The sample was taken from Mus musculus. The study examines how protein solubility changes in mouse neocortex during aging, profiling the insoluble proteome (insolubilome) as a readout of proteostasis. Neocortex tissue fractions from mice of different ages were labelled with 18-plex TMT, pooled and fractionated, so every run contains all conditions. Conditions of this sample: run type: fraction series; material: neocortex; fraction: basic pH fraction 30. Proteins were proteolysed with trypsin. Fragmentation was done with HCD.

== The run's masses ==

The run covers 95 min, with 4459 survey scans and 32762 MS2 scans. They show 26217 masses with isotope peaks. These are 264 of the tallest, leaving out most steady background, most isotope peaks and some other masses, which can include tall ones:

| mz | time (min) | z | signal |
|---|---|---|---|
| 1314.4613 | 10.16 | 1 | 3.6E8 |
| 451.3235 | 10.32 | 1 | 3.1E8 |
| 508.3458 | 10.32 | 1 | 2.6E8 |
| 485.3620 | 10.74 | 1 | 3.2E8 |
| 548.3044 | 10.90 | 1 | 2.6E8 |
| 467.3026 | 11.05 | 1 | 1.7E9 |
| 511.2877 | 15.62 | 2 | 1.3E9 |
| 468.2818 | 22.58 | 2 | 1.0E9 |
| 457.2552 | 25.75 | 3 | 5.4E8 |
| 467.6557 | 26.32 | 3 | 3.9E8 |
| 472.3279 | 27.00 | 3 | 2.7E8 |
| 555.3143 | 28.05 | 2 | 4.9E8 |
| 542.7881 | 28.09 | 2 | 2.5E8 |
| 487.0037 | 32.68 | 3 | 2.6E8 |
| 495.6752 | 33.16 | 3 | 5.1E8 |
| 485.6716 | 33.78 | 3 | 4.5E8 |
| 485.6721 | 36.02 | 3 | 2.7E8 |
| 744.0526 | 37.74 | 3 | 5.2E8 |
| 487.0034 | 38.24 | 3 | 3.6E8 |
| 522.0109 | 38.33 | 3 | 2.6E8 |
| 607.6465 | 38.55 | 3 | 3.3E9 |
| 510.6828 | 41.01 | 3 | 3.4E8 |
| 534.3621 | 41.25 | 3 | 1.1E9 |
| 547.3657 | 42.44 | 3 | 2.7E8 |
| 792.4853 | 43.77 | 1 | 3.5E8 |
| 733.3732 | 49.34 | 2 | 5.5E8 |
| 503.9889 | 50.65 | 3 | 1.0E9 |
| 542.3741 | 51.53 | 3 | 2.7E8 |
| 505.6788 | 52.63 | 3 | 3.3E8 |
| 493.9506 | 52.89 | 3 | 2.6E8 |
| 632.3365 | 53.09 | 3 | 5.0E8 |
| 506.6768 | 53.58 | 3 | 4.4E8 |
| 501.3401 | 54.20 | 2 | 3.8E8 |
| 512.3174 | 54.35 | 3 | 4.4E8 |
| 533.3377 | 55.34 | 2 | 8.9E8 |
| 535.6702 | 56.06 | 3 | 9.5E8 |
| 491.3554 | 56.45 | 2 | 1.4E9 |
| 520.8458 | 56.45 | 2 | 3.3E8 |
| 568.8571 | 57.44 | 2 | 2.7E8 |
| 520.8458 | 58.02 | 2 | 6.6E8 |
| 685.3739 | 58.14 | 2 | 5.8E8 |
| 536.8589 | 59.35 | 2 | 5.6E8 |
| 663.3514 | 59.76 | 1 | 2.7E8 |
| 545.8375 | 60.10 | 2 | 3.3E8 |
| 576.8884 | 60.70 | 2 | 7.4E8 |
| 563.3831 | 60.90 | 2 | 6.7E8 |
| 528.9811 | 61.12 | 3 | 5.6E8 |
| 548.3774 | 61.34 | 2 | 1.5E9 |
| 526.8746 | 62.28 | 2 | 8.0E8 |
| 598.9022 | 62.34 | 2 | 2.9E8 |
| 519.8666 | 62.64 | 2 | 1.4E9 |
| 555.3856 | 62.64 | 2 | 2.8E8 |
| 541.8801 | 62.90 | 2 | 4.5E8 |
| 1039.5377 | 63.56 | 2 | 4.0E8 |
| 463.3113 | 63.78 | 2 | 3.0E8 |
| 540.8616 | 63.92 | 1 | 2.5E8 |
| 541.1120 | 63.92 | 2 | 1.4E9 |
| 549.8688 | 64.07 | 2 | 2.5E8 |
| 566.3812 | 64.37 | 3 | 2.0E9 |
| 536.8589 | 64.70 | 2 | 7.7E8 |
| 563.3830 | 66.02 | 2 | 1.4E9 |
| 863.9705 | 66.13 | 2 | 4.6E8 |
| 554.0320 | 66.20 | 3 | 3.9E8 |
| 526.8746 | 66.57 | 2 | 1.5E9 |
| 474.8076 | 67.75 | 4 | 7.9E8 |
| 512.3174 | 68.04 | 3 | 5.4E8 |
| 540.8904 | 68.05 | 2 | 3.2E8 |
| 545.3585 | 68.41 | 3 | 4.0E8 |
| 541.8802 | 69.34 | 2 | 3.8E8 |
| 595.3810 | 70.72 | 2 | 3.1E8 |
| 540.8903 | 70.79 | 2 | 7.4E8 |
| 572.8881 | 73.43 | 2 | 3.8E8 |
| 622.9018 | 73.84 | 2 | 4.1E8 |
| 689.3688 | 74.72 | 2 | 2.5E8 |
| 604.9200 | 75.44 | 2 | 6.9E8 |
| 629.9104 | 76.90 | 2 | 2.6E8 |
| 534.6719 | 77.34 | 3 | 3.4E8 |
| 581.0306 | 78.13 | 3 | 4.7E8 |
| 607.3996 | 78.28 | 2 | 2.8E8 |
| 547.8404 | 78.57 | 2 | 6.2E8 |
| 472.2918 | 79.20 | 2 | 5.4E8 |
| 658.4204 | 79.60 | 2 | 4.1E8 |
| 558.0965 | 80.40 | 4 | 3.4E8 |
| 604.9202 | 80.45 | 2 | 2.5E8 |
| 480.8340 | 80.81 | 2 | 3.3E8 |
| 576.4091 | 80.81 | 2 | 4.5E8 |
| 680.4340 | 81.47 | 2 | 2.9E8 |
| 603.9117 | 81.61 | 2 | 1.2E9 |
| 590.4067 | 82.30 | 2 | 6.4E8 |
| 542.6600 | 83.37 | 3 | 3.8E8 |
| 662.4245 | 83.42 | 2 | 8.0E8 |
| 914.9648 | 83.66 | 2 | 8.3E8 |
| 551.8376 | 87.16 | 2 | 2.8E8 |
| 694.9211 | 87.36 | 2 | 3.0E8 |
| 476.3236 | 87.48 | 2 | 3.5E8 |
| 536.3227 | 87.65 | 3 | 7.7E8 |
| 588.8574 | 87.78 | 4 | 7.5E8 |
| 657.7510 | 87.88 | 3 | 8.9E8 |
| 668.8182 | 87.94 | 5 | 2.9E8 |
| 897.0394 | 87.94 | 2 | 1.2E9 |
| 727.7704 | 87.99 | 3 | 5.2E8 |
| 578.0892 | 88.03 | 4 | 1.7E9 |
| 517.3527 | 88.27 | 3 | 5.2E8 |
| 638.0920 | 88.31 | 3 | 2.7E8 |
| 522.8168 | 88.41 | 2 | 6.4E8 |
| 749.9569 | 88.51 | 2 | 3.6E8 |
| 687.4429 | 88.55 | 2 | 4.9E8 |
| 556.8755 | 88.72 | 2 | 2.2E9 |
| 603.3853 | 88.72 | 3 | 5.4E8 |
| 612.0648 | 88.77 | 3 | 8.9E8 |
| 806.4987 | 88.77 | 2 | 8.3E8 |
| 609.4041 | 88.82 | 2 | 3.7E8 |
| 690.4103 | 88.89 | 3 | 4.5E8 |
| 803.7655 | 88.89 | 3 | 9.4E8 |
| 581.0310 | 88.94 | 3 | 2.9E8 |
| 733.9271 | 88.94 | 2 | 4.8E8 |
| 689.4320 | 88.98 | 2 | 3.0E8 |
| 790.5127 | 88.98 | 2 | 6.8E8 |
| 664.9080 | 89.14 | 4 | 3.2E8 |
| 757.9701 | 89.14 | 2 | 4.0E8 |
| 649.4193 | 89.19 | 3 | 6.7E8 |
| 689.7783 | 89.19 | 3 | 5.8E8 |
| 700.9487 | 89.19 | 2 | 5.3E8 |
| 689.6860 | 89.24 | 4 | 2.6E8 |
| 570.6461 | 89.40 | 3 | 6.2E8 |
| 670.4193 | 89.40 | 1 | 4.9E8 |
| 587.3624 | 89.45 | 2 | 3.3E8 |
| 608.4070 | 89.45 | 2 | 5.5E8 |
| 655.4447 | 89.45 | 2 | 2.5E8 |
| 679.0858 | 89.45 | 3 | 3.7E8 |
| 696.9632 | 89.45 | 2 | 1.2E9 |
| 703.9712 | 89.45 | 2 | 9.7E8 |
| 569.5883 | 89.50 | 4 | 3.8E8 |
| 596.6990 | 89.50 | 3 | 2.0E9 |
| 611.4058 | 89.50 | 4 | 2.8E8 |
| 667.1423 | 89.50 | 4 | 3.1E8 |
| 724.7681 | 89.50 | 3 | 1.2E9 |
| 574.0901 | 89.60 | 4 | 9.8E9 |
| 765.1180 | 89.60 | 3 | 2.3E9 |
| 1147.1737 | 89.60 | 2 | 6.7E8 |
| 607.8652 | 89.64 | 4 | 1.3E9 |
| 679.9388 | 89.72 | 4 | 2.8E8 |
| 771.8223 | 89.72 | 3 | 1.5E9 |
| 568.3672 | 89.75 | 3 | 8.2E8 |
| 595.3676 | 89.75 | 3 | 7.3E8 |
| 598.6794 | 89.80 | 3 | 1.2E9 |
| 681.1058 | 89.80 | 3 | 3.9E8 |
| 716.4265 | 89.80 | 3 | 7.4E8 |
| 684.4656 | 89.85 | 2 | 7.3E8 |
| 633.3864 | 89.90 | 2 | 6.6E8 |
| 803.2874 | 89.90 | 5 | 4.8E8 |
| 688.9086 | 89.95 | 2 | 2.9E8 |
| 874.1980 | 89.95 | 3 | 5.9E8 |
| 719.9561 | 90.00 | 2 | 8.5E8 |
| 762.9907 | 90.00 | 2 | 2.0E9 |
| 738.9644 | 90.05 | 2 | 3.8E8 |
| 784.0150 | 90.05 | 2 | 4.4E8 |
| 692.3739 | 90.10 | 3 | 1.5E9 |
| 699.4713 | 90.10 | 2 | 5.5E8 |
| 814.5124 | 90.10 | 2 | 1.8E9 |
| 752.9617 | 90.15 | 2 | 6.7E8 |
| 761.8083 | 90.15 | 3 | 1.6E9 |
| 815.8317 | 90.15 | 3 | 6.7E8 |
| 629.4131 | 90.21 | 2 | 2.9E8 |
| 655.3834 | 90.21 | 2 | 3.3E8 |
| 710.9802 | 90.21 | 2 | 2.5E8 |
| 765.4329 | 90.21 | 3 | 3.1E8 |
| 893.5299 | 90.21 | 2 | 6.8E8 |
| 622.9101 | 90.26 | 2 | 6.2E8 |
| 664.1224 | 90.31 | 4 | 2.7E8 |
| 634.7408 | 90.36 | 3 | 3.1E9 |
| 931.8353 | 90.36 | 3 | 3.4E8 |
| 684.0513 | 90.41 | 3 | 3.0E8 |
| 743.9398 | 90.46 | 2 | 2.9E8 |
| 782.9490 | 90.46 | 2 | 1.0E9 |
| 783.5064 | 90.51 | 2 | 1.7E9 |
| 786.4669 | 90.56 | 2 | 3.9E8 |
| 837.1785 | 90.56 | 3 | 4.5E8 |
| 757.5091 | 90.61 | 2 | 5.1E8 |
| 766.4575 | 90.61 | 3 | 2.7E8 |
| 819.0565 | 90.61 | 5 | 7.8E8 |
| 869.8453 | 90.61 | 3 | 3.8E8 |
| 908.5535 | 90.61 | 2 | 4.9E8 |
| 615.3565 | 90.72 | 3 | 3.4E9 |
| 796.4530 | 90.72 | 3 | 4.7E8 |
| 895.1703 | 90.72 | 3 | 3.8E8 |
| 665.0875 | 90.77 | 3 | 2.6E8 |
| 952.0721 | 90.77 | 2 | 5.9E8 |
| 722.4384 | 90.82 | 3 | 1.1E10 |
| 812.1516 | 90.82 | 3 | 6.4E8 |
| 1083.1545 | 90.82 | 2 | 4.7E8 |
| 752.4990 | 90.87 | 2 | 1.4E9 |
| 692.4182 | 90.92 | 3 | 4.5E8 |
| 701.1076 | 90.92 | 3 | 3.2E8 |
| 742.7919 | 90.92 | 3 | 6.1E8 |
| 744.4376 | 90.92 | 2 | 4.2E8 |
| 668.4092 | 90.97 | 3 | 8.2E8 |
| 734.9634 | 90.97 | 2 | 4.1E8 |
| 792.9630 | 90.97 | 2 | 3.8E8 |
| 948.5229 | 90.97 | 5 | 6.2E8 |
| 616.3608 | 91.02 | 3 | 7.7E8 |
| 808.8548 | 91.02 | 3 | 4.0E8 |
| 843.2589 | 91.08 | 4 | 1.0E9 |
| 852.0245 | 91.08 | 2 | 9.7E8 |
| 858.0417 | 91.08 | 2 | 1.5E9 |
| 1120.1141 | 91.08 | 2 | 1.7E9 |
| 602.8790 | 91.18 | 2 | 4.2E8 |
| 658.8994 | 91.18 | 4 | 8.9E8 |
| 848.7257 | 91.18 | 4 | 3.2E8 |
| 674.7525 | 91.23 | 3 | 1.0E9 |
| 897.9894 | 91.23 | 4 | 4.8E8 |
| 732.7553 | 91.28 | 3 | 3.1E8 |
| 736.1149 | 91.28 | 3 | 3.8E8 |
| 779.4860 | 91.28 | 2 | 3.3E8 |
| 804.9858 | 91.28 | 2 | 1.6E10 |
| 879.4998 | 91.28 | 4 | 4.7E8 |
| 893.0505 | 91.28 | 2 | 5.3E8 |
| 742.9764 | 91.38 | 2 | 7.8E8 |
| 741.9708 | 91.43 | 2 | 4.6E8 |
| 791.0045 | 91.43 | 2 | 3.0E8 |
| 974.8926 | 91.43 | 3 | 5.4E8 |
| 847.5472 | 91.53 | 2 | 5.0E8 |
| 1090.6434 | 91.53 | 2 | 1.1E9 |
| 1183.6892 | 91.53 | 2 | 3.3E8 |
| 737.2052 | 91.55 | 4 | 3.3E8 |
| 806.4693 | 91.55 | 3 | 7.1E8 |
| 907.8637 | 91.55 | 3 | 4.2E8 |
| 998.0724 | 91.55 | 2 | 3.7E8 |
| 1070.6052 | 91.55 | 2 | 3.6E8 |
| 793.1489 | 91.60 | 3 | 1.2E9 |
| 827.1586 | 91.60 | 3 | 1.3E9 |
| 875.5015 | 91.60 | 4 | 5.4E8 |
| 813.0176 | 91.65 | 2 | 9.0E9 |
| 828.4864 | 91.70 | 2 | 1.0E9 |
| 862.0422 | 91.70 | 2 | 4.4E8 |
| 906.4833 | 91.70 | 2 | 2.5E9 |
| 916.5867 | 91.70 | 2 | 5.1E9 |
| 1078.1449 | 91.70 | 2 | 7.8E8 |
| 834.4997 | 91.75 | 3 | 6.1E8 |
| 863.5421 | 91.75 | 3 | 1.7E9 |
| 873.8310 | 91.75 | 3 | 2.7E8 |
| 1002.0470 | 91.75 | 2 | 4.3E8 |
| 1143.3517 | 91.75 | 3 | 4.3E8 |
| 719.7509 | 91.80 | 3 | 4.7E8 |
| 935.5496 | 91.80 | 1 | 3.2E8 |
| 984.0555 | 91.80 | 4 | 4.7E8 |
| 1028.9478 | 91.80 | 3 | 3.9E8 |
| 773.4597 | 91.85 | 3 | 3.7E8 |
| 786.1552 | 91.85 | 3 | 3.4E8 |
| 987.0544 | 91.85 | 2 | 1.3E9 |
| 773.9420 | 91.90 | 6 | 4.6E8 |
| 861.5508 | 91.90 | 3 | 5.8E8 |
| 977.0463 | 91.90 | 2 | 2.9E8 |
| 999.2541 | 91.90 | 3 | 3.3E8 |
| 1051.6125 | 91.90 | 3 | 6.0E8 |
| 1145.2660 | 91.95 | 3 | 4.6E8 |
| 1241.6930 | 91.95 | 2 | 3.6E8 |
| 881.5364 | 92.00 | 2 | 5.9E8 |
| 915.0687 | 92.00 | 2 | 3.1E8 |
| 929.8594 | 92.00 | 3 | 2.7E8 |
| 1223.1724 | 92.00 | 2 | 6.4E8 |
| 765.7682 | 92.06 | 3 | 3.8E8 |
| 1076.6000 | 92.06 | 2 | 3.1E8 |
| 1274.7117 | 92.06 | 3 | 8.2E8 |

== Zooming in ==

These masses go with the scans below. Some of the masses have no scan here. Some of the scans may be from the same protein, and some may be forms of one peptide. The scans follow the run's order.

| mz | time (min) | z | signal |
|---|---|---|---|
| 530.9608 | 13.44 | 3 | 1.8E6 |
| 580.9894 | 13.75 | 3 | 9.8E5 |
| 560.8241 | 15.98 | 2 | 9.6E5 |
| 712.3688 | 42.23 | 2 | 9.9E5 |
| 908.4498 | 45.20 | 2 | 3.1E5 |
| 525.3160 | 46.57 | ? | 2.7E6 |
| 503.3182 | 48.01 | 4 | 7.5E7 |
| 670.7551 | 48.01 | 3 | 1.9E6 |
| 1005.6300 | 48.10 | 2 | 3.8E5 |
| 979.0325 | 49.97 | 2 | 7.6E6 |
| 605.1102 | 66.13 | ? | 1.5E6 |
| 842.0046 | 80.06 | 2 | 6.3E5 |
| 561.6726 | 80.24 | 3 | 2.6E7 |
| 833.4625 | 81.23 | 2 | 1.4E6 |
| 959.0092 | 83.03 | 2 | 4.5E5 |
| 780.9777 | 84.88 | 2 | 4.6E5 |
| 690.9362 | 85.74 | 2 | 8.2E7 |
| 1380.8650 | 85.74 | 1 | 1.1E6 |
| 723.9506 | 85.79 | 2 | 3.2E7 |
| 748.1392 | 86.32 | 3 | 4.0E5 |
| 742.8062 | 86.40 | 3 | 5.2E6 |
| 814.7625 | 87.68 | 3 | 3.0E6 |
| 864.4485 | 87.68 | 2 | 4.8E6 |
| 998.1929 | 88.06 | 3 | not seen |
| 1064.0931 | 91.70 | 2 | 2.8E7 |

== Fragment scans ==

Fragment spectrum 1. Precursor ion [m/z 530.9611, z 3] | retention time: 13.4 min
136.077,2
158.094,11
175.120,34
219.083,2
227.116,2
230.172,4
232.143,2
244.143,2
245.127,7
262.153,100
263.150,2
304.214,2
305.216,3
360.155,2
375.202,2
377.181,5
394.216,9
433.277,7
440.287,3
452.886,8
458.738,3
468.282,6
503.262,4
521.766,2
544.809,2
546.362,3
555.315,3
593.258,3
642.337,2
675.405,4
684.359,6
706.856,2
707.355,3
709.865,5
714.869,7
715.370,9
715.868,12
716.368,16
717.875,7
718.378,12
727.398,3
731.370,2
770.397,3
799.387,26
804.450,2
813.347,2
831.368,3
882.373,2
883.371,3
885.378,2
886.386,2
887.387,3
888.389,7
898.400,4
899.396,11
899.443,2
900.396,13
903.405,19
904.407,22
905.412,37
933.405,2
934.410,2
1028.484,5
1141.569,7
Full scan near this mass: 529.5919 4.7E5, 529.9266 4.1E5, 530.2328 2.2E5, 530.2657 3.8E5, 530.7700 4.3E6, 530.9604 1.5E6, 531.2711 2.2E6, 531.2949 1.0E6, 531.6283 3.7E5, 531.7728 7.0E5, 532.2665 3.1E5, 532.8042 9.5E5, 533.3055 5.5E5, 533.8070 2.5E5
Fragment assignments:
y1-NH3	158.094
y1	175.120
cleaved tag	305.216
y3	375.202
y6(2+)	394.216
b1	433.277
y7(2+)	458.738
y4	503.262
b6(2+)	544.809
b2	546.362
y5-NH3	642.337
b3	675.405
y6-NH3	770.397
b4	804.450
y7-NH3	899.443
y8-NH3	1028.484
y9-NH3	1141.569
Leading candidate: [+304.2071]-QLEEQRQAER
ID confidence: confident, 99%
Alternatives: none found

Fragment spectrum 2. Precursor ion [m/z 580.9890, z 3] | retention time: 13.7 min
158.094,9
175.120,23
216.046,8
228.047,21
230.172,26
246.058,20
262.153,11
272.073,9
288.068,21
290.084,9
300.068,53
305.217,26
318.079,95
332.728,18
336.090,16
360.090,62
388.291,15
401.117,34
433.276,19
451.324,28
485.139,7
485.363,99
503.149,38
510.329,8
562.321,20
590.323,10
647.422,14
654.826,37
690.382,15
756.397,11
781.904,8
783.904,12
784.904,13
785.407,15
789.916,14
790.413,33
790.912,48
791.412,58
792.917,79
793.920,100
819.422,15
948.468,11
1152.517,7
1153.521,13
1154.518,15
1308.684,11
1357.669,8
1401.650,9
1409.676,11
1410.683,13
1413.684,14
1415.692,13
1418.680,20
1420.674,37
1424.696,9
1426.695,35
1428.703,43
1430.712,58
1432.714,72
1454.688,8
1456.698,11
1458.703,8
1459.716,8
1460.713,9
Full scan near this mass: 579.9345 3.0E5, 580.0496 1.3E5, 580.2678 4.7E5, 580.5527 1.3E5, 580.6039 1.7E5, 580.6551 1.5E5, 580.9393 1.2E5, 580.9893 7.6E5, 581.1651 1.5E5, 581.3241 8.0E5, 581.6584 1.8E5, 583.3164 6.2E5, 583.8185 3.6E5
Fragment assignments:
cleaved tag	305.217
y3(2+)	332.728
b1	433.276
y1	451.324
b2	562.321
y7(2+)	590.323
y3-NH3	647.422
b3	690.382
b4	819.422
b5	948.468
y8	1308.684
Leading candidate: [+304.2071]-QEQEEEGRK[+304.2071]
ID confidence: fairly confident, 90%
Alternatives: none found

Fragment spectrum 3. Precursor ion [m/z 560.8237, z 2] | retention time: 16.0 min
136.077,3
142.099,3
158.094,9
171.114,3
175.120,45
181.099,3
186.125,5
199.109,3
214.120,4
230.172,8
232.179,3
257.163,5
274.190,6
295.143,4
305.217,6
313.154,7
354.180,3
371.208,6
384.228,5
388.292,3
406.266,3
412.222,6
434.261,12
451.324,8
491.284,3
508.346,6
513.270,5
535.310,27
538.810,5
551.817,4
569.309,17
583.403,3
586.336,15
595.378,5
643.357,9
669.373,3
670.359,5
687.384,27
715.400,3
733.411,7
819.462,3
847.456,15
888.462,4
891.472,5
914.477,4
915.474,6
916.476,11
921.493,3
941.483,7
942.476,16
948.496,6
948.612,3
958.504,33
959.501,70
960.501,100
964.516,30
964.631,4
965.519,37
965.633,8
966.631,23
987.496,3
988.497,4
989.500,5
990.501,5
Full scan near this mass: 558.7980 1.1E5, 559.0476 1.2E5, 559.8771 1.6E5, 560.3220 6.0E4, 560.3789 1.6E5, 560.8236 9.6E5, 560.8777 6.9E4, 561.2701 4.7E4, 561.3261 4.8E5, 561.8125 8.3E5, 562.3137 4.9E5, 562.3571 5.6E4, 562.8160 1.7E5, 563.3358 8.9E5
Fragment assignments:
y1-NH3	158.094
y1	175.120
y2-NH3	257.163
y2	274.190
int PTN-H2O	295.143
cleaved tag	305.217
int PTN	313.154
y3-NH3	371.208
a1	406.266
int PTNV	412.222
b1	434.261
b2	535.310
precursor-H2O(2+)	551.817
y5-NH3	569.309
y5	586.336
y6-H2O	669.373
y6-NH3	670.359
y6	687.384
b4-H2O	715.400
b4	733.411
a5	819.462
b5	847.456
Leading candidate: [+304.2071]-ETPTNVR
ID confidence: confident, 98%
Alternatives: none found

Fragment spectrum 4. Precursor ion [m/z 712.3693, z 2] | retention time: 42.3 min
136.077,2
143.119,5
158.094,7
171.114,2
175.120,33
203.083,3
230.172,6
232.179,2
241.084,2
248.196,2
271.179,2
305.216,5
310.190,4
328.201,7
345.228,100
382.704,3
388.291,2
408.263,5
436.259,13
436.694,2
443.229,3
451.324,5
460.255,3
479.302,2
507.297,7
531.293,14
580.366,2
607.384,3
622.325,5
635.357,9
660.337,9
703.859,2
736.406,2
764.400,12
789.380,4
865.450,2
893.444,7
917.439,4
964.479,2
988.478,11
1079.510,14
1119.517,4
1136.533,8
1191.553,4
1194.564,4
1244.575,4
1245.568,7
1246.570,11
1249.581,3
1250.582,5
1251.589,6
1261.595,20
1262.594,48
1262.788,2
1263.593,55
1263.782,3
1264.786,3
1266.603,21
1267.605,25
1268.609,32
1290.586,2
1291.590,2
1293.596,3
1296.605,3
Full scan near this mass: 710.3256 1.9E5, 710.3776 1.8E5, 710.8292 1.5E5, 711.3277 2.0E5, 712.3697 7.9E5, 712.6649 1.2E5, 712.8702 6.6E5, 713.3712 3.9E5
Fragment assignments:
int GI-CO	143.119
y1-NH3	158.094
int GI	171.114
y1	175.120
y2-NH3	271.179
cleaved tag	305.216
y3-NH3	328.201
y3	345.228
a1	408.263
b1	436.259
y4-NH3	443.229
y4	460.255
a2	479.302
b2	507.297
y5	531.293
b3	635.357
y6	660.337
precursor-NH3(2+)	703.859
a4	736.406
b4	764.400
y7	789.380
a5	865.450
b5	893.444
y8	917.439
b6	964.479
y9	988.478
b7	1079.510
b8	1136.533
Leading candidate: [+304.2071]-MAQEEADGIR
ID confidence: confident, 99%
Alternatives: none found

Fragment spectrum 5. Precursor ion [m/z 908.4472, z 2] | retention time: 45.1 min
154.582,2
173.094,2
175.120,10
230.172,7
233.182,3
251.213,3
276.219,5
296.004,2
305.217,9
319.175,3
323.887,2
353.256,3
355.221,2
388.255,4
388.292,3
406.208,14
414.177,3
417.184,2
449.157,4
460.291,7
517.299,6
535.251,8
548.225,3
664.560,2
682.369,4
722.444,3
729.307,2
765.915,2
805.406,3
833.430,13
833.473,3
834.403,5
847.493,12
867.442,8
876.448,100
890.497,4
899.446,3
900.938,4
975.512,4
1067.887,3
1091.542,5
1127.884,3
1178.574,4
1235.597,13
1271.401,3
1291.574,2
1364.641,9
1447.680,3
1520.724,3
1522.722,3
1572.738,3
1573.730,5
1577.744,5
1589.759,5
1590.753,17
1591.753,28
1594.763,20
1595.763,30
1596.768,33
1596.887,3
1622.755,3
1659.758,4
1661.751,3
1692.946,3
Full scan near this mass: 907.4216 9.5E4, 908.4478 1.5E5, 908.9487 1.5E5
Fragment assignments:
y1	175.120
cleaved tag	305.217
y3	319.175
y4	406.208
b2-CH4SO	517.299
y5	535.251
b6-CH4SO	805.406
y8	834.403
precursor-CH4SO(2+)	876.448
precursor-H2O(2+)	899.446
b8-CH4SO	975.512
y11	1091.542
y12	1178.574
y13	1235.597
y14	1364.641
Leading candidate: [+304.2071]-M[+15.9949]EGSGSLGLEESGSR
ID confidence: fairly confident, 90%
Alternatives: none found

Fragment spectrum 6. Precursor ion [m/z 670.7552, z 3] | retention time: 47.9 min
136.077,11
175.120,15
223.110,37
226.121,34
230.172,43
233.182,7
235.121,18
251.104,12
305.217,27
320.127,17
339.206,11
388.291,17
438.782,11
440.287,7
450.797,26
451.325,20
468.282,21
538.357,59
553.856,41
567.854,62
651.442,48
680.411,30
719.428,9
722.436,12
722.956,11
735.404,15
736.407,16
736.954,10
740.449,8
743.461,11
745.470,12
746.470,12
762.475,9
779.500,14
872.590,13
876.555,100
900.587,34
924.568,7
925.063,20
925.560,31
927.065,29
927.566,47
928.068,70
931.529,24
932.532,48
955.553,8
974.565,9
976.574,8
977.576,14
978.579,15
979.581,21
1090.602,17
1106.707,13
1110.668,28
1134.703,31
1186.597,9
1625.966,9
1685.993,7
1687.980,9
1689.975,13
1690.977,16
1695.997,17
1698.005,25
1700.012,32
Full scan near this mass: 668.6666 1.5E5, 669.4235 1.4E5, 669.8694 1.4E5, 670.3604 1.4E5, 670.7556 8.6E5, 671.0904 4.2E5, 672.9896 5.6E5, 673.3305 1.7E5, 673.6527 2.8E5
Fragment assignments:
Imm-Y	136.077
cleaved tag	305.217
int PQI	339.206
y5(2+)	438.782
a1	440.287
b2(2+)	450.797
y1	451.325
b1	468.282
y2	538.357
b4(2+)	567.854
y3	651.442
b6(2+)	680.411
b7(2+)	736.954
y4-NH3	762.475
y4	779.500
a2	872.590
y5	876.555
b2	900.587
a4	1106.707
y7	1110.668
b4	1134.703
Leading candidate: [+304.2071]-YK[+304.2071]PHPQISK[+304.2071]
ID confidence: confident, 99%
Alternatives: none found

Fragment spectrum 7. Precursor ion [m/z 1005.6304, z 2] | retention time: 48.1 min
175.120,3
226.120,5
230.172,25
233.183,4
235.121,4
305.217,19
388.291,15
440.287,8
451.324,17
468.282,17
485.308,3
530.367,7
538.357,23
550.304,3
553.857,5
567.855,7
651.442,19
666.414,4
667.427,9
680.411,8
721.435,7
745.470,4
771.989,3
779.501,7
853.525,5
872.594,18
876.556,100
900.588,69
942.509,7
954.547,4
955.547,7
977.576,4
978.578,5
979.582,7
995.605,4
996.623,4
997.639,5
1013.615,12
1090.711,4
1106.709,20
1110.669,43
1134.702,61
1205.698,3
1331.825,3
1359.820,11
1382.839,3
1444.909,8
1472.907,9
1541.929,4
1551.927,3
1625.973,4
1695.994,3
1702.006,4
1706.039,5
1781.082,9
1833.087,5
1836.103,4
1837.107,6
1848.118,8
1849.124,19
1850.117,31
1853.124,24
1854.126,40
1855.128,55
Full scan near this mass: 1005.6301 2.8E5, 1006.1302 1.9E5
The same neutral mass as scan 6, in a different charge state and at about the same time. Shared peaks include that scan's b4(2+), b6(2+), y1, y2, y3, y4, y5 and y7.
Fragment assignments:
int PQ	226.120
int PH	235.121
cleaved tag	305.217
a1	440.287
y1	451.324
b1	468.282
int K[+304.2071]P	530.367
y2	538.357
b4(2+)	567.855
y3	651.442
int K[+304.2071]PH	667.427
b6(2+)	680.411
y8(2+)	771.989
y4	779.501
a2	872.594
y5	876.556
b2	900.588
y6-H2O	995.605
precursor-H2O(2+)	996.623
b3	997.639
y6	1013.615
a4	1106.709
y7	1110.669
b4	1134.702
a6	1331.825
b6	1359.820
a7	1444.909
b7	1472.907
b8-H2O	1541.929
Leading candidate: [+304.2071]-YK[+304.2071]PHPQISK[+304.2071]
ID confidence: confident, 99%
Alternatives: none found

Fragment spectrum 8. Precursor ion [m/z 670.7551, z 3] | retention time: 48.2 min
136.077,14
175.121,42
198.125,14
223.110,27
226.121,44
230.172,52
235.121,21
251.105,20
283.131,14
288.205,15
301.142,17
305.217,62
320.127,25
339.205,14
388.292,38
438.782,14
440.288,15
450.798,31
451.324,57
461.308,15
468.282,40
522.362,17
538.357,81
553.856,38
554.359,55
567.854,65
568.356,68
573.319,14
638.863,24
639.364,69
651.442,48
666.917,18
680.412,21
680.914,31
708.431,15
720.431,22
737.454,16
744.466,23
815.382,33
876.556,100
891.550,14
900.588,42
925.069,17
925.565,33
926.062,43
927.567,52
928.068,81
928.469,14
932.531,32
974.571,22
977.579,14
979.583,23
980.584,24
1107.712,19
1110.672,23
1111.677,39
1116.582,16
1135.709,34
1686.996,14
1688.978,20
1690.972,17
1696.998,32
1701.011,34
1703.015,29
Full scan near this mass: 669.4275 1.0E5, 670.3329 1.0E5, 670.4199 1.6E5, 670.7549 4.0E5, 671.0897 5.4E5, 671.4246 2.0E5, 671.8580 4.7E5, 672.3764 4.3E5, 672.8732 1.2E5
Same precursor as scan 6 and at about the same time. The peaks in common include that scan's b4(2+), b6(2+), y1, y2, y3, y5, y5(2+) and y7.
Fragment assignments:
Imm-Y	136.077
cleaved tag	305.217
int PQI	339.205
y5(2+)	438.782
a1	440.288
b2(2+)	450.798
y1	451.324
b1	468.282
y2	538.357
b4(2+)	567.854
b4(2+)+i	568.356
int PHPQI	573.319
y3	651.442
b6(2+)	680.412
b6(2+)+i	680.914
y5	876.556
b2	900.588
y7	1110.672
Leading candidate: [+304.2071]-YK[+304.2071]PHPQISK[+304.2071]
ID confidence: confident, 99%
Alternatives: none found

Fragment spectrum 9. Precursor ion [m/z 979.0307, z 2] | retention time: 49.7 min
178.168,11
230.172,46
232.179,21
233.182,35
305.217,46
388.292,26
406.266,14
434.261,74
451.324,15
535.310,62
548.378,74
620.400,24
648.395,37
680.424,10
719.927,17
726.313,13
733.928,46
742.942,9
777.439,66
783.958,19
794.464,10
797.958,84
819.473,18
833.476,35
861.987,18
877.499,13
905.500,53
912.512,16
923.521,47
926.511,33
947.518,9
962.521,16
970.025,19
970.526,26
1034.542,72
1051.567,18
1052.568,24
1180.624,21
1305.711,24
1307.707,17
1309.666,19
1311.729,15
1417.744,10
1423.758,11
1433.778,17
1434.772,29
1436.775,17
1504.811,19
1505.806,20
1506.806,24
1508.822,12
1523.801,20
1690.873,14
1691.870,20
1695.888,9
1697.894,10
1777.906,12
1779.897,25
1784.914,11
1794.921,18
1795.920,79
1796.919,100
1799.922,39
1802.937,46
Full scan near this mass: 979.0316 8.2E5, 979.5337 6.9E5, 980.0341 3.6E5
Fragment assignments:
cleaved tag	305.217
a1	406.266
b1	434.261
b2	535.310
a3	620.400
b3	648.395
b7(2+)	733.928
b4	777.439
b8(2+)	797.958
b9(2+)	833.476
b10(2+)	861.987
a5	877.499
b5	905.500
y6	923.521
b11(2+)	926.511
precursor-H2O(2+)	970.025
precursor-NH3(2+)	970.526
b6	1034.542
y7	1052.568
y8	1180.624
y9	1309.666
y11	1523.801
Leading candidate: [+304.2071]-ETIEQEK[+304.2071]QAGES
ID confidence: confident, 99%
Alternatives: none found

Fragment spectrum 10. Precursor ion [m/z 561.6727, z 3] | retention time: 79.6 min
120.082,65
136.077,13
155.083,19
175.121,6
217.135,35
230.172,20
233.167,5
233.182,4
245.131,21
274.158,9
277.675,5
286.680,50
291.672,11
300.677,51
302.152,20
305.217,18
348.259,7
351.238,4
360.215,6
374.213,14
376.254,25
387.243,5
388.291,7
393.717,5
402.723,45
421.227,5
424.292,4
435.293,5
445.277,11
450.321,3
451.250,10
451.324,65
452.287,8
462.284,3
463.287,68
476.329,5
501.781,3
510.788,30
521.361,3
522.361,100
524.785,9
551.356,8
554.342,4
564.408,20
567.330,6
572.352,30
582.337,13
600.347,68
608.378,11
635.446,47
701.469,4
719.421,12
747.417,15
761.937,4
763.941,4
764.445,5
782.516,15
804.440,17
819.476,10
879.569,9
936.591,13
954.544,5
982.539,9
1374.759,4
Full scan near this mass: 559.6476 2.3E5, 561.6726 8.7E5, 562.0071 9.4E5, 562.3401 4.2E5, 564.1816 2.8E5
Fragment assignments:
Imm-F	120.082
int GP	155.083
int PF-CO	217.135
int PF	245.131
b3-H2O(2+)	291.672
b3(2+)	300.677
int FGP	302.152
cleaved tag	305.217
a1	348.259
b4(2+)	374.213
b1	376.254
b5-H2O(2+)	393.717
b5(2+)	402.723
a2	435.293
b2-H2O	445.277
b6(2+)	451.250
y1	451.324
b2	463.287
y2	522.361
b7(2+)	524.785
a3	572.352
b3-H2O	582.337
b3	600.347
y3	635.446
a4	719.421
b4	747.417
y4	782.516
b5	804.440
y5	879.569
y6	936.591
Leading candidate: [+304.2071]-ASHFGPFIAK[+304.2071]
ID confidence: confident, 99%
Alternatives: none found
Probably co-isolated: [+304.2071]-FVGPGGYHLK[+304.2071] (3+), giving b2 551.356, y2 564.408, b3 608.378, y3 701.469, b6 819.476, b7 982.539

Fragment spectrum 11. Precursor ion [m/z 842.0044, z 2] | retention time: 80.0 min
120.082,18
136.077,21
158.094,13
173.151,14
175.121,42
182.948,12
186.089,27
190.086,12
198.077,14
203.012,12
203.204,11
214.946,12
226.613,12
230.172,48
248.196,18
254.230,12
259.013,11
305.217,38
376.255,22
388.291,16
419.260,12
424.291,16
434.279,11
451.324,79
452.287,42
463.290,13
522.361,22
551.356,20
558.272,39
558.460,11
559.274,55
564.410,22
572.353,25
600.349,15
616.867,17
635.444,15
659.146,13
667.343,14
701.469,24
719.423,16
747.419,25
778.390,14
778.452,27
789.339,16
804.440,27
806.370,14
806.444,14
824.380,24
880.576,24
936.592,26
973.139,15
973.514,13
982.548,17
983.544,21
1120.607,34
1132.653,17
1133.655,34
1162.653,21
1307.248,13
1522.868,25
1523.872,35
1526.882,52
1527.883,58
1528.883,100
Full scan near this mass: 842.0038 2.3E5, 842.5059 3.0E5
Same neutral mass as scan 10, in a different charge state and at about the same time. Shared peaks include that scan's b2, b3, b4, b5, y1, y2, y3 and y6.
Fragment assignments:
Imm-F	120.082
cleaved tag	305.217
b1	376.255
y1	451.324
b2	463.290
y2	522.361
a3	572.353
b3	600.349
y3	635.444
a4	719.423
b4	747.419
b5	804.440
y6	936.592
Leading candidate: [+304.2071]-ASHFGPFIAK[+304.2071]
ID confidence: confident, 99%
Alternatives: none found

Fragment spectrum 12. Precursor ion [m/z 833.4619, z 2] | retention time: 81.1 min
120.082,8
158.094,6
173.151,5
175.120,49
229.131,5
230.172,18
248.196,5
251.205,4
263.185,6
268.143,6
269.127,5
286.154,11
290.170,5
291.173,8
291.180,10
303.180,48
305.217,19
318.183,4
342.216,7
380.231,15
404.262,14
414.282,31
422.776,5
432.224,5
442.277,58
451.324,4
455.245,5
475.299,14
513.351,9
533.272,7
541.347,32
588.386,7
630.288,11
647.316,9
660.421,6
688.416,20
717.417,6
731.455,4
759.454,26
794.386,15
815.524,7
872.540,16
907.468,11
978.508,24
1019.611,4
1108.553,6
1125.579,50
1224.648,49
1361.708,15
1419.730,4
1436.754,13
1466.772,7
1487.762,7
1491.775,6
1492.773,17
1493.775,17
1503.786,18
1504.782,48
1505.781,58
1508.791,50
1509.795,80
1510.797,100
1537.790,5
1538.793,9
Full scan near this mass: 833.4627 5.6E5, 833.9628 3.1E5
Fragment assignments:
Imm-F	120.082
y1-NH3	158.094
y1	175.120
y2-NH3	286.154
y2	303.180
cleaved tag	305.217
int VFA	318.183
a1	414.282
y3	432.224
b1	442.277
a2	513.351
y4	533.272
b2	541.347
y5-NH3	630.288
y5	647.316
a3	660.421
b3	688.416
a4	731.455
b4	759.454
y6	794.386
b5	872.540
y7	907.468
y8	978.508
b6	1019.611
y9-NH3	1108.553
y9	1125.579
y10	1224.648
Leading candidate: [+304.2071]-HVFALFNTEQR
ID confidence: leaning, 65%
Alternatives: [+304.2071]-HVFAIFNTEQR (doubtful, 35%)
These differ only by I and L, which have the same mass.

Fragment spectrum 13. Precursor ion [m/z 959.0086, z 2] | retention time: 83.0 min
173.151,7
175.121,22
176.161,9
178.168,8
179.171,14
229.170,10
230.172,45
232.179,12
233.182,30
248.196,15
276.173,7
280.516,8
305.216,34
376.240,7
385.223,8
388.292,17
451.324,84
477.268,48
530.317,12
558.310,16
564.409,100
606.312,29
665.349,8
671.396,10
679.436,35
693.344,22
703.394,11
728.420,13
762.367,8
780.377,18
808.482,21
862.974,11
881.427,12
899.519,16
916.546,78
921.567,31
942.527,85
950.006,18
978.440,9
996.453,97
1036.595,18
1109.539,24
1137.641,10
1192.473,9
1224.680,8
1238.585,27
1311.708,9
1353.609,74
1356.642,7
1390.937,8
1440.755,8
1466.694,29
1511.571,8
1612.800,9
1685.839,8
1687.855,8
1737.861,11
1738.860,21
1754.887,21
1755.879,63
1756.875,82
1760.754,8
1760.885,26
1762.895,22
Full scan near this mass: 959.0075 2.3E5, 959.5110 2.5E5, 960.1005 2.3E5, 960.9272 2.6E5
Fragment assignments:
cleaved tag	305.216
y1	451.324
b2	477.268
y2	564.409
b3	606.312
a4	665.349
y3	679.436
b4	693.344
b5-H2O	762.367
b5	780.377
y4	808.482
b6	881.427
y5	921.567
precursor-H2O(2+)	950.006
b7-H2O	978.440
b7	996.453
y6	1036.595
b8	1109.539
y7	1137.641
y8	1224.680
b9	1238.585
y9	1311.708
b10	1353.609
y10	1440.755
b11	1466.694
Leading candidate: [+304.2071]-GDESSTDLEDLK[+304.2071]
ID confidence: confident, 99%
Alternatives: none found

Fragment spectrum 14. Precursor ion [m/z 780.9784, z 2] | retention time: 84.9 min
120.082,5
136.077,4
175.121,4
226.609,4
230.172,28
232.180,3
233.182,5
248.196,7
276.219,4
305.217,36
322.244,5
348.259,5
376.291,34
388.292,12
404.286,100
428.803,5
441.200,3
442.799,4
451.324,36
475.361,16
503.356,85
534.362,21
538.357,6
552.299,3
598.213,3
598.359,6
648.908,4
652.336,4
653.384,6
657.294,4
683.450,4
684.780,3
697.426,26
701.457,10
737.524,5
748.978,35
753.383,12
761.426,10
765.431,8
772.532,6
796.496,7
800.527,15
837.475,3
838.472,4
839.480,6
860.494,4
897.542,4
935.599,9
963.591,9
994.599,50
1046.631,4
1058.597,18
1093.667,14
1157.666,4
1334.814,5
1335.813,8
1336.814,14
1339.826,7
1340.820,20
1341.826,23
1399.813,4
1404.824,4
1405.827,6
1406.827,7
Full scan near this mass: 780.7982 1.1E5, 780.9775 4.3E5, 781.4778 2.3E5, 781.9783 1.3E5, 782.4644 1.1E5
Fragment assignments:
Imm-Y	136.077
cleaved tag	305.217
a1	376.291
b1	404.286
y1	451.324
a2	475.361
b2	503.356
y2-CH4SO	534.362
y2	598.359
b4-H2O	683.450
y3-CH4SO	697.426
b4	701.457
precursor-CH4SO(2+)	748.978
y3	761.426
a5	772.532
y4-CH4SO	796.496
b5	800.527
y4	860.494
y5-CH4SO	897.542
a6	935.599
b6	963.591
y6-CH4SO	994.599
b7-CH4SO	1046.631
y6	1058.597
y7-CH4SO	1093.667
y7	1157.666
Leading candidate: [+304.2071]-VVPTVYM[+15.9949]K[+304.2071]
ID confidence: confident, 99%
Alternatives: none found

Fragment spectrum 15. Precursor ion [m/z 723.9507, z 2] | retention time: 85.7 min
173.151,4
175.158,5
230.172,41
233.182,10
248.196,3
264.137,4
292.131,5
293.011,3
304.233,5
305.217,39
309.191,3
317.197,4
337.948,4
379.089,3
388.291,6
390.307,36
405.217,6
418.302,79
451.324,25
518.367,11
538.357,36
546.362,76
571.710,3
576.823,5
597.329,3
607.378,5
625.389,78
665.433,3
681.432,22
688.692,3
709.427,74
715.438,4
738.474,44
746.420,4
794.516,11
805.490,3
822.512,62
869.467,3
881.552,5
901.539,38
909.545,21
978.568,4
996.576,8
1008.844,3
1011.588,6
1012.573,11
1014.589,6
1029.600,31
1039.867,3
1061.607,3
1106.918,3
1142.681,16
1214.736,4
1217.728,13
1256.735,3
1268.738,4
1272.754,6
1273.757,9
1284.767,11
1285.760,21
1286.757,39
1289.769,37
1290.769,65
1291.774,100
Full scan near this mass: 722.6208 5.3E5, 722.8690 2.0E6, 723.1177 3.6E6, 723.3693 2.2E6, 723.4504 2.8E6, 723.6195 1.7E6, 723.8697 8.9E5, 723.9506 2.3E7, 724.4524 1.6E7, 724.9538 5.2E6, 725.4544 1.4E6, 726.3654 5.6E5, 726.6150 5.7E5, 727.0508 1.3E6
Fragment assignments:
int QY-CO	264.137
int QY	292.131
cleaved tag	305.217
a1	390.307
int QYL	405.217
b1	418.302
y1	451.324
a2	518.367
y2	538.357
b2	546.362
y3-H2O	607.378
y3	625.389
a3	681.432
b3	709.427
precursor-NH3(2+)	715.438
y4	738.474
a4	794.516
b4-NH3	805.490
b4	822.512
a5	881.552
y5	901.539
b5	909.545
b6-H2O	978.568
b6	996.576
y6-H2O	1011.588
y6-NH3	1012.573
y6	1029.600
Leading candidate: [+304.2071]-LQYLSSK[+304.2071]
ID confidence: confident, 99%
Alternatives: none found

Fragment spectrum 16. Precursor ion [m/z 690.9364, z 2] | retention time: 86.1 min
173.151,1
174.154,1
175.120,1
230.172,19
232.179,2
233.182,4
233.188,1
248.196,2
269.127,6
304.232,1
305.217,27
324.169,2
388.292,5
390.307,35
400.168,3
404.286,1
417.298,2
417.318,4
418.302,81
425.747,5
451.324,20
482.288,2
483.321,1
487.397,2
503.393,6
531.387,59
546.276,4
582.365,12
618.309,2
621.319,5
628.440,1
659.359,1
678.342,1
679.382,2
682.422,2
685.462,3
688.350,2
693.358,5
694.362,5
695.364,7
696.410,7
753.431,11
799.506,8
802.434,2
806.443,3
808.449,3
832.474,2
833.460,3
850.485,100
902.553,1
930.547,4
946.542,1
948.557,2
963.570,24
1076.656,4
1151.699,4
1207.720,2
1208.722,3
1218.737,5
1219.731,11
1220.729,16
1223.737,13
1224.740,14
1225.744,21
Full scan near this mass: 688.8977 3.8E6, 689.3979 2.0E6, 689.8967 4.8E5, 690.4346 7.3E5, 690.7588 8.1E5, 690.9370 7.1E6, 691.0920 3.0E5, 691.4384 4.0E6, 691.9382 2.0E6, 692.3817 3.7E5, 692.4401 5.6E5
Fragment assignments:
int PGN	269.127
cleaved tag	305.217
a1	390.307
int PGNM	400.168
b1	418.302
y5(2+)	425.747
y1	451.324
y6(2+)	482.288
a2	503.393
b2	531.387
y2	582.365
b3	628.440
y3-NH3	679.382
precursor-NH3(2+)	682.422
b4	685.462
y3	696.410
y4	753.431
b5	799.506
y5-NH3	833.460
y5	850.485
a6	902.553
b6	930.547
y6-NH3	946.542
y6	963.570
Leading candidate: [+304.2071]-ILPGNMK[+304.2071]
ID confidence: confident, 99%
Alternatives: none found

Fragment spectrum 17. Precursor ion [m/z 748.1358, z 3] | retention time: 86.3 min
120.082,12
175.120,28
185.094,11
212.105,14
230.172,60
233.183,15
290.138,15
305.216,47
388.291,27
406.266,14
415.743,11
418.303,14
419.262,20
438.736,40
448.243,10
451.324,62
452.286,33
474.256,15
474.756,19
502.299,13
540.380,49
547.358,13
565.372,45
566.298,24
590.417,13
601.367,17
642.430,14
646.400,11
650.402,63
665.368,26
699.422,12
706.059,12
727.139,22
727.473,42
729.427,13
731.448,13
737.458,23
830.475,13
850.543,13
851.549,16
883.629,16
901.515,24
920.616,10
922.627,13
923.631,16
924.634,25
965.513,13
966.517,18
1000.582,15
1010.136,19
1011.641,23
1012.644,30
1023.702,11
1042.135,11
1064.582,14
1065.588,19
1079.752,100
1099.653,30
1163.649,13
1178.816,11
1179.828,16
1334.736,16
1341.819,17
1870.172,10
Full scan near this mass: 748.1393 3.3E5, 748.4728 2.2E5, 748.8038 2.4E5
Fragment assignments:
cleaved tag	305.216
b1	419.262
y1	451.324
b2-CH4SO	502.299
y4(2+)	540.380
b2	566.298
b3-CH4SO	601.367
b3	665.368
b4-CH4SO	729.427
b5-CH4SO	830.475
y2	883.629
b6-CH4SO	901.515
b6	965.513
b7-CH4SO	1000.582
b7	1064.582
y4	1079.752
b8-CH4SO	1099.653
b8	1163.649
y5	1178.816
y5+i	1179.828
Leading candidate: [+304.2071]-NM[+15.9949]VQTAVVPVK[+304.2071]K[+304.2071]
ID confidence: confident, 99%
Alternatives: none found

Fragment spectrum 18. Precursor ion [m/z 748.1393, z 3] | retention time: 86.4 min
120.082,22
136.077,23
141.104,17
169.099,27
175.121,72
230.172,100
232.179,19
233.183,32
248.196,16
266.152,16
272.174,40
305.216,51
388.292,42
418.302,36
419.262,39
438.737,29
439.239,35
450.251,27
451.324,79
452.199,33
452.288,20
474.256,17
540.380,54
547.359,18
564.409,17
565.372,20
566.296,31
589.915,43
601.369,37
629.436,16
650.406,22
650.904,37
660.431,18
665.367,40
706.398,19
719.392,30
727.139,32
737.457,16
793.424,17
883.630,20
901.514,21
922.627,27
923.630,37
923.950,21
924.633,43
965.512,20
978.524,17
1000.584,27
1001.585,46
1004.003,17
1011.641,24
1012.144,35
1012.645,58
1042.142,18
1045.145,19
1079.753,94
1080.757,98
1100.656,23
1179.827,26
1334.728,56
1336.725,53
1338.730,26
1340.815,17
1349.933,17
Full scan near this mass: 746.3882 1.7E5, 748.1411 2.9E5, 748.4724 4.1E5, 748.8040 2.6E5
The same precursor as scan 17 and at about the same time. Shared peaks include that scan's b1, b2, b3, b6, y1, y2, y4 and y4(2+).
Fragment assignments:
cleaved tag	305.216
b1	419.262
y1	451.324
y4(2+)	540.380
b2	566.296
y5(2+)	589.915
b3-CH4SO	601.369
int PVK[+304.2071]	629.436
b3	665.367
b4	793.424
y2	883.630
b6-CH4SO	901.514
b6	965.512
b7-CH4SO	1000.584
y4	1079.753
y4+i	1080.757
Leading candidate: [+304.2071]-NM[+15.9949]VQTAVVPVK[+304.2071]K[+304.2071]
ID confidence: confident, 99%
Alternatives: none found

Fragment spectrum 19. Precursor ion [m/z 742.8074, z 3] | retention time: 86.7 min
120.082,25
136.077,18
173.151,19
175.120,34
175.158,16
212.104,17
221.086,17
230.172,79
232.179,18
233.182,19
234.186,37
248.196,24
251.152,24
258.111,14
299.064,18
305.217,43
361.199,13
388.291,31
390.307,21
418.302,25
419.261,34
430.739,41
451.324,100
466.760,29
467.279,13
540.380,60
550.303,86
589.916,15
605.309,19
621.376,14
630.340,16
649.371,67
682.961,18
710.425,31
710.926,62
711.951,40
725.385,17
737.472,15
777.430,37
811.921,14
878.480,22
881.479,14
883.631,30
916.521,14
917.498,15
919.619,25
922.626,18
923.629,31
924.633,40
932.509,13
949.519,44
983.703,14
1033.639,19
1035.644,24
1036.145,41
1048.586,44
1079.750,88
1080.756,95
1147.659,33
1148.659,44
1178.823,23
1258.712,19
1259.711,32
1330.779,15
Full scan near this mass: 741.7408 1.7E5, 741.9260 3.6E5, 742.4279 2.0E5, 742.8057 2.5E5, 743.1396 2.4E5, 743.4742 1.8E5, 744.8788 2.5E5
Compared with scan 17, the neutral mass is about 15.99 Da lighter. Shared peaks include scan 17's b1, y1, y2, y4, y4(2+) and y5. Shifted by that mass: that scan's b2 to 550.303, b3 to 649.371, b6 to 949.519, b7 to 1048.586, b8 to 1147.659.
Fragment assignments:
cleaved tag	305.217
b1	419.261
y1	451.324
y4(2+)	540.380
b2	550.303
y5(2+)	589.916
a3	621.376
b3	649.371
b4	777.430
b5	878.480
y2	883.631
b6	949.519
b7	1048.586
y4	1079.750
y4+i	1080.756
b8	1147.659
b8+i	1148.659
y5	1178.823
Leading candidate: [+304.2071]-NMVQTAVVPVK[+304.2071]K[+304.2071]
ID confidence: confident, 99%
Alternatives: none found

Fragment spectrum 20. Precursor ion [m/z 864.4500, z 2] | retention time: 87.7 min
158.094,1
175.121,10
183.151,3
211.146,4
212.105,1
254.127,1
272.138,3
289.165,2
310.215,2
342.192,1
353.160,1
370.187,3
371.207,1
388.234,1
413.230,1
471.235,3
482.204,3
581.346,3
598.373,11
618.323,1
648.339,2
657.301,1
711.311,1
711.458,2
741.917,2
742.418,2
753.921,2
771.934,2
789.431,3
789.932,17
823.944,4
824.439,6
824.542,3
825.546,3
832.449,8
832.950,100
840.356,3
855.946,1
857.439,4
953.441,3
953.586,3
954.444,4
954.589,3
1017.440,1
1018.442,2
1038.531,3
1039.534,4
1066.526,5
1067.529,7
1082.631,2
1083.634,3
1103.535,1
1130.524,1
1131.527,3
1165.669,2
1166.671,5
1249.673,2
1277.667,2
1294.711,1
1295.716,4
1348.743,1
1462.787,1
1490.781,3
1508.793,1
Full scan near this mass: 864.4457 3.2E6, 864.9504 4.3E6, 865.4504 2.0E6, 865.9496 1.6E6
Fragment assignments:
y1-NH3	158.094
y1	175.121
y2-NH3	272.138
y2	289.165
a3	342.192
b3-NH3	353.160
b3	370.187
y3-NH3	371.207
y3	388.234
b4-NH3	482.204
y5-NH3	581.346
y5	598.373
b6-CH4SO	711.311
y6	711.458
y7	824.542
precursor-CH4SO(2+)	832.449
b7-CH4SO	840.356
b8-CH4SO	953.441
y8	953.586
b8	1017.440
b8+i	1018.442
b9-CH4SO	1066.526
y9	1082.631
b9	1130.524
y10-CH4SO	1165.669
y11-CH4SO	1294.711
Leading candidate: [+42.0106]-GNREM[+15.9949]EELIPLVNR
ID confidence: confident, 99%
Alternatives: none found

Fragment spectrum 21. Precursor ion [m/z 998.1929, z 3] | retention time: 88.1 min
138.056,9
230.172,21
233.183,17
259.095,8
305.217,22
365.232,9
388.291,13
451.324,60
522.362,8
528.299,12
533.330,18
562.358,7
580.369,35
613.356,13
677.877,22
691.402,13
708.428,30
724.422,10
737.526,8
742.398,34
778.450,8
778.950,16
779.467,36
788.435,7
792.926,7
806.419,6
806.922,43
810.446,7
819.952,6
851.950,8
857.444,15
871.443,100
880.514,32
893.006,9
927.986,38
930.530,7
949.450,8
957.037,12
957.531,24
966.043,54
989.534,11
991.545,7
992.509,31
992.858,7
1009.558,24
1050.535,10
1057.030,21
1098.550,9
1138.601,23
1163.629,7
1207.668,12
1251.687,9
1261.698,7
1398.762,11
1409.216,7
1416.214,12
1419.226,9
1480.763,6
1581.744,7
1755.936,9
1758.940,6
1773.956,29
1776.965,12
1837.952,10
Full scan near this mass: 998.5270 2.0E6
Fragment assignments:
int EE	259.095
cleaved tag	305.217
y1	451.324
y2-H2O	562.358
y2	580.369
b5(2+)	613.356
b6(2+)	677.877
y3-NH3	691.402
y3	708.428
b1	737.526
b7(2+)	742.398
y4	779.467
b8(2+)	806.922
b9(2+)	871.443
y5	880.514
b10(2+)	927.986
y6-H2O	991.545
b11(2+)	992.509
y6	1009.558
b12(2+)	1057.030
b13-H2O(2+)	1098.550
y7	1138.601
y8	1251.687
b10-NH3	1837.952
Leading candidate: [+304.2071]-K[+304.2071]TEEEEEEELEETAQEK[+304.2071]
ID confidence: confident, 99%
Alternatives: none found

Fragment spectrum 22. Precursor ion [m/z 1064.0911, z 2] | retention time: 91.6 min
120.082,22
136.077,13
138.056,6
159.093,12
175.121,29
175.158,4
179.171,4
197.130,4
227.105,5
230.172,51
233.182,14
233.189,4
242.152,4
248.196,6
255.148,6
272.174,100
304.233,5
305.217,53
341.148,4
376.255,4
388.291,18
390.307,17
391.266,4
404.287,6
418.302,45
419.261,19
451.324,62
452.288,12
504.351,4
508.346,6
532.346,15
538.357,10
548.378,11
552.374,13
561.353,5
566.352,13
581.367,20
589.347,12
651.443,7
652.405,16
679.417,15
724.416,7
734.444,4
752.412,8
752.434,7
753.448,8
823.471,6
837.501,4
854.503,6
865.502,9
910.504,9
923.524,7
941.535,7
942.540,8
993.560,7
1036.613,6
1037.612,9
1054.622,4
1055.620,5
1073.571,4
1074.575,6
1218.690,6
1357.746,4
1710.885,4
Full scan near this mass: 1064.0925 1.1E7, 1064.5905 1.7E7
Fragment assignments:
Imm-Y	136.077
Imm-W	159.093
cleaved tag	305.217
a1	390.307
b1	418.302
y1	451.324
y2	566.352
b2	581.367
b3	652.405
y3	752.434
b4	753.448
y4	823.471
b5	854.503
y5	910.504
b6-H2O	923.524
b6	941.535
b7-H2O	1036.613
b7	1054.622
b7+i	1055.620
y6	1073.571
b10-H2O	1357.746
Leading candidate: [+304.2071]-LYATTSLYSAWDK[+304.2071]
ID confidence: confident, 99%
Alternatives: none found

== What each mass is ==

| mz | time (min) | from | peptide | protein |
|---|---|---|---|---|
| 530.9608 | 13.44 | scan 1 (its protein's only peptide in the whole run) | [+304.2071]-QLEEQRQAER | Tnik (rests on one peptide) |
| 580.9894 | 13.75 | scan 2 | [+304.2071]-QEQEEEGRK[+304.2071] | Acot7 |
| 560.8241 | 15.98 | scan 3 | [+304.2071]-ETPTNVR | Spire1 |
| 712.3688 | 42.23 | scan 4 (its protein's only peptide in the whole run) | [+304.2071]-MAQEEADGIR | Snx33 (rests on one peptide) |
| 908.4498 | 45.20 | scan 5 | [+304.2071]-M[+15.9949]EGSGSLGLEESGSR | Ppp1r8 |
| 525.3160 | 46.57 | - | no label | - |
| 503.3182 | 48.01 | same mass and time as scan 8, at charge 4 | [+304.2071]-YK[+304.2071]PHPQISK[+304.2071] | Sacm1l |
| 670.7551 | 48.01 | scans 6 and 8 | [+304.2071]-YK[+304.2071]PHPQISK[+304.2071] | Sacm1l |
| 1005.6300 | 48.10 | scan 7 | [+304.2071]-YK[+304.2071]PHPQISK[+304.2071] | Sacm1l |
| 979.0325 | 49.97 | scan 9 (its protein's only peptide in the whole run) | [+304.2071]-ETIEQEK[+304.2071]QAGES | Tmsb4x (rests on one peptide) |
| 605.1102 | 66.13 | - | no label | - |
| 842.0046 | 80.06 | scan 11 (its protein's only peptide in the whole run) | [+304.2071]-ASHFGPFIAK[+304.2071] | Ttpal (rests on one peptide) |
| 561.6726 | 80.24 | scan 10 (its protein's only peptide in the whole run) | [+304.2071]-ASHFGPFIAK[+304.2071] | Ttpal (rests on one peptide) |
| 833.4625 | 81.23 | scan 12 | [+304.2071]-HVFALFNTEQR (I or L uncertain) | Dnm3 (or a close relative) |
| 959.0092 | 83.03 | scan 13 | [+304.2071]-GDESSTDLEDLK[+304.2071] | Spire1 |
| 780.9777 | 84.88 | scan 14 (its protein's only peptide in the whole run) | [+304.2071]-VVPTVYM[+15.9949]K[+304.2071] | Ergic3 (rests on one peptide) |
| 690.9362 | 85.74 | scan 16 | [+304.2071]-ILPGNMK[+304.2071] | Aars1 |
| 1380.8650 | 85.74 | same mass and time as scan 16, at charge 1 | [+304.2071]-ILPGNMK[+304.2071] | Aars1 |
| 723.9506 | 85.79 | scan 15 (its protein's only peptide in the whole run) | [+304.2071]-LQYLSSK[+304.2071] | Ampd2 (rests on one peptide) |
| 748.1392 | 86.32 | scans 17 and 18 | [+304.2071]-NM[+15.9949]VQTAVVPVK[+304.2071]K[+304.2071] | Ppp1r8 |
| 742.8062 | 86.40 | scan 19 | [+304.2071]-NMVQTAVVPVK[+304.2071]K[+304.2071] | Ppp1r8 |
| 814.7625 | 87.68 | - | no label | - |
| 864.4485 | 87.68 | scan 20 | [+42.0106]-GNREM[+15.9949]EELIPLVNR | Dnm3 |
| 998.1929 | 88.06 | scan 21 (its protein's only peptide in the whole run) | [+304.2071]-K[+304.2071]TEEEEEEELEETAQEK[+304.2071] | Rrp9 (rests on one peptide) |
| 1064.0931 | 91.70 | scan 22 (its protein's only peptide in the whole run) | [+304.2071]-LYATTSLYSAWDK[+304.2071] | Selenbp1 (rests on one peptide) |

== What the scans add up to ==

- Scans 3 and 13: 2 peptides of Protein spire homolog 1 (Spire1, Q52KF3). These scans cover residues 96-107 and 369-375 of its 598 residues.
- Scans 5, 17, 18 and 19: 2 peptides of Nuclear inhibitor of protein phosphatase 1 (Ppp1r8, Q8R3G1). These scans cover residues 224-235 and 238-252 of its 351 residues.
- Scans 12 and 20: 2 peptides of Dynamin-3 (Dnm3, Q8BZ98). These scans cover residues 2-15 and 580-590 of its 863 residues. 1 of the peptides could also come from a close relative.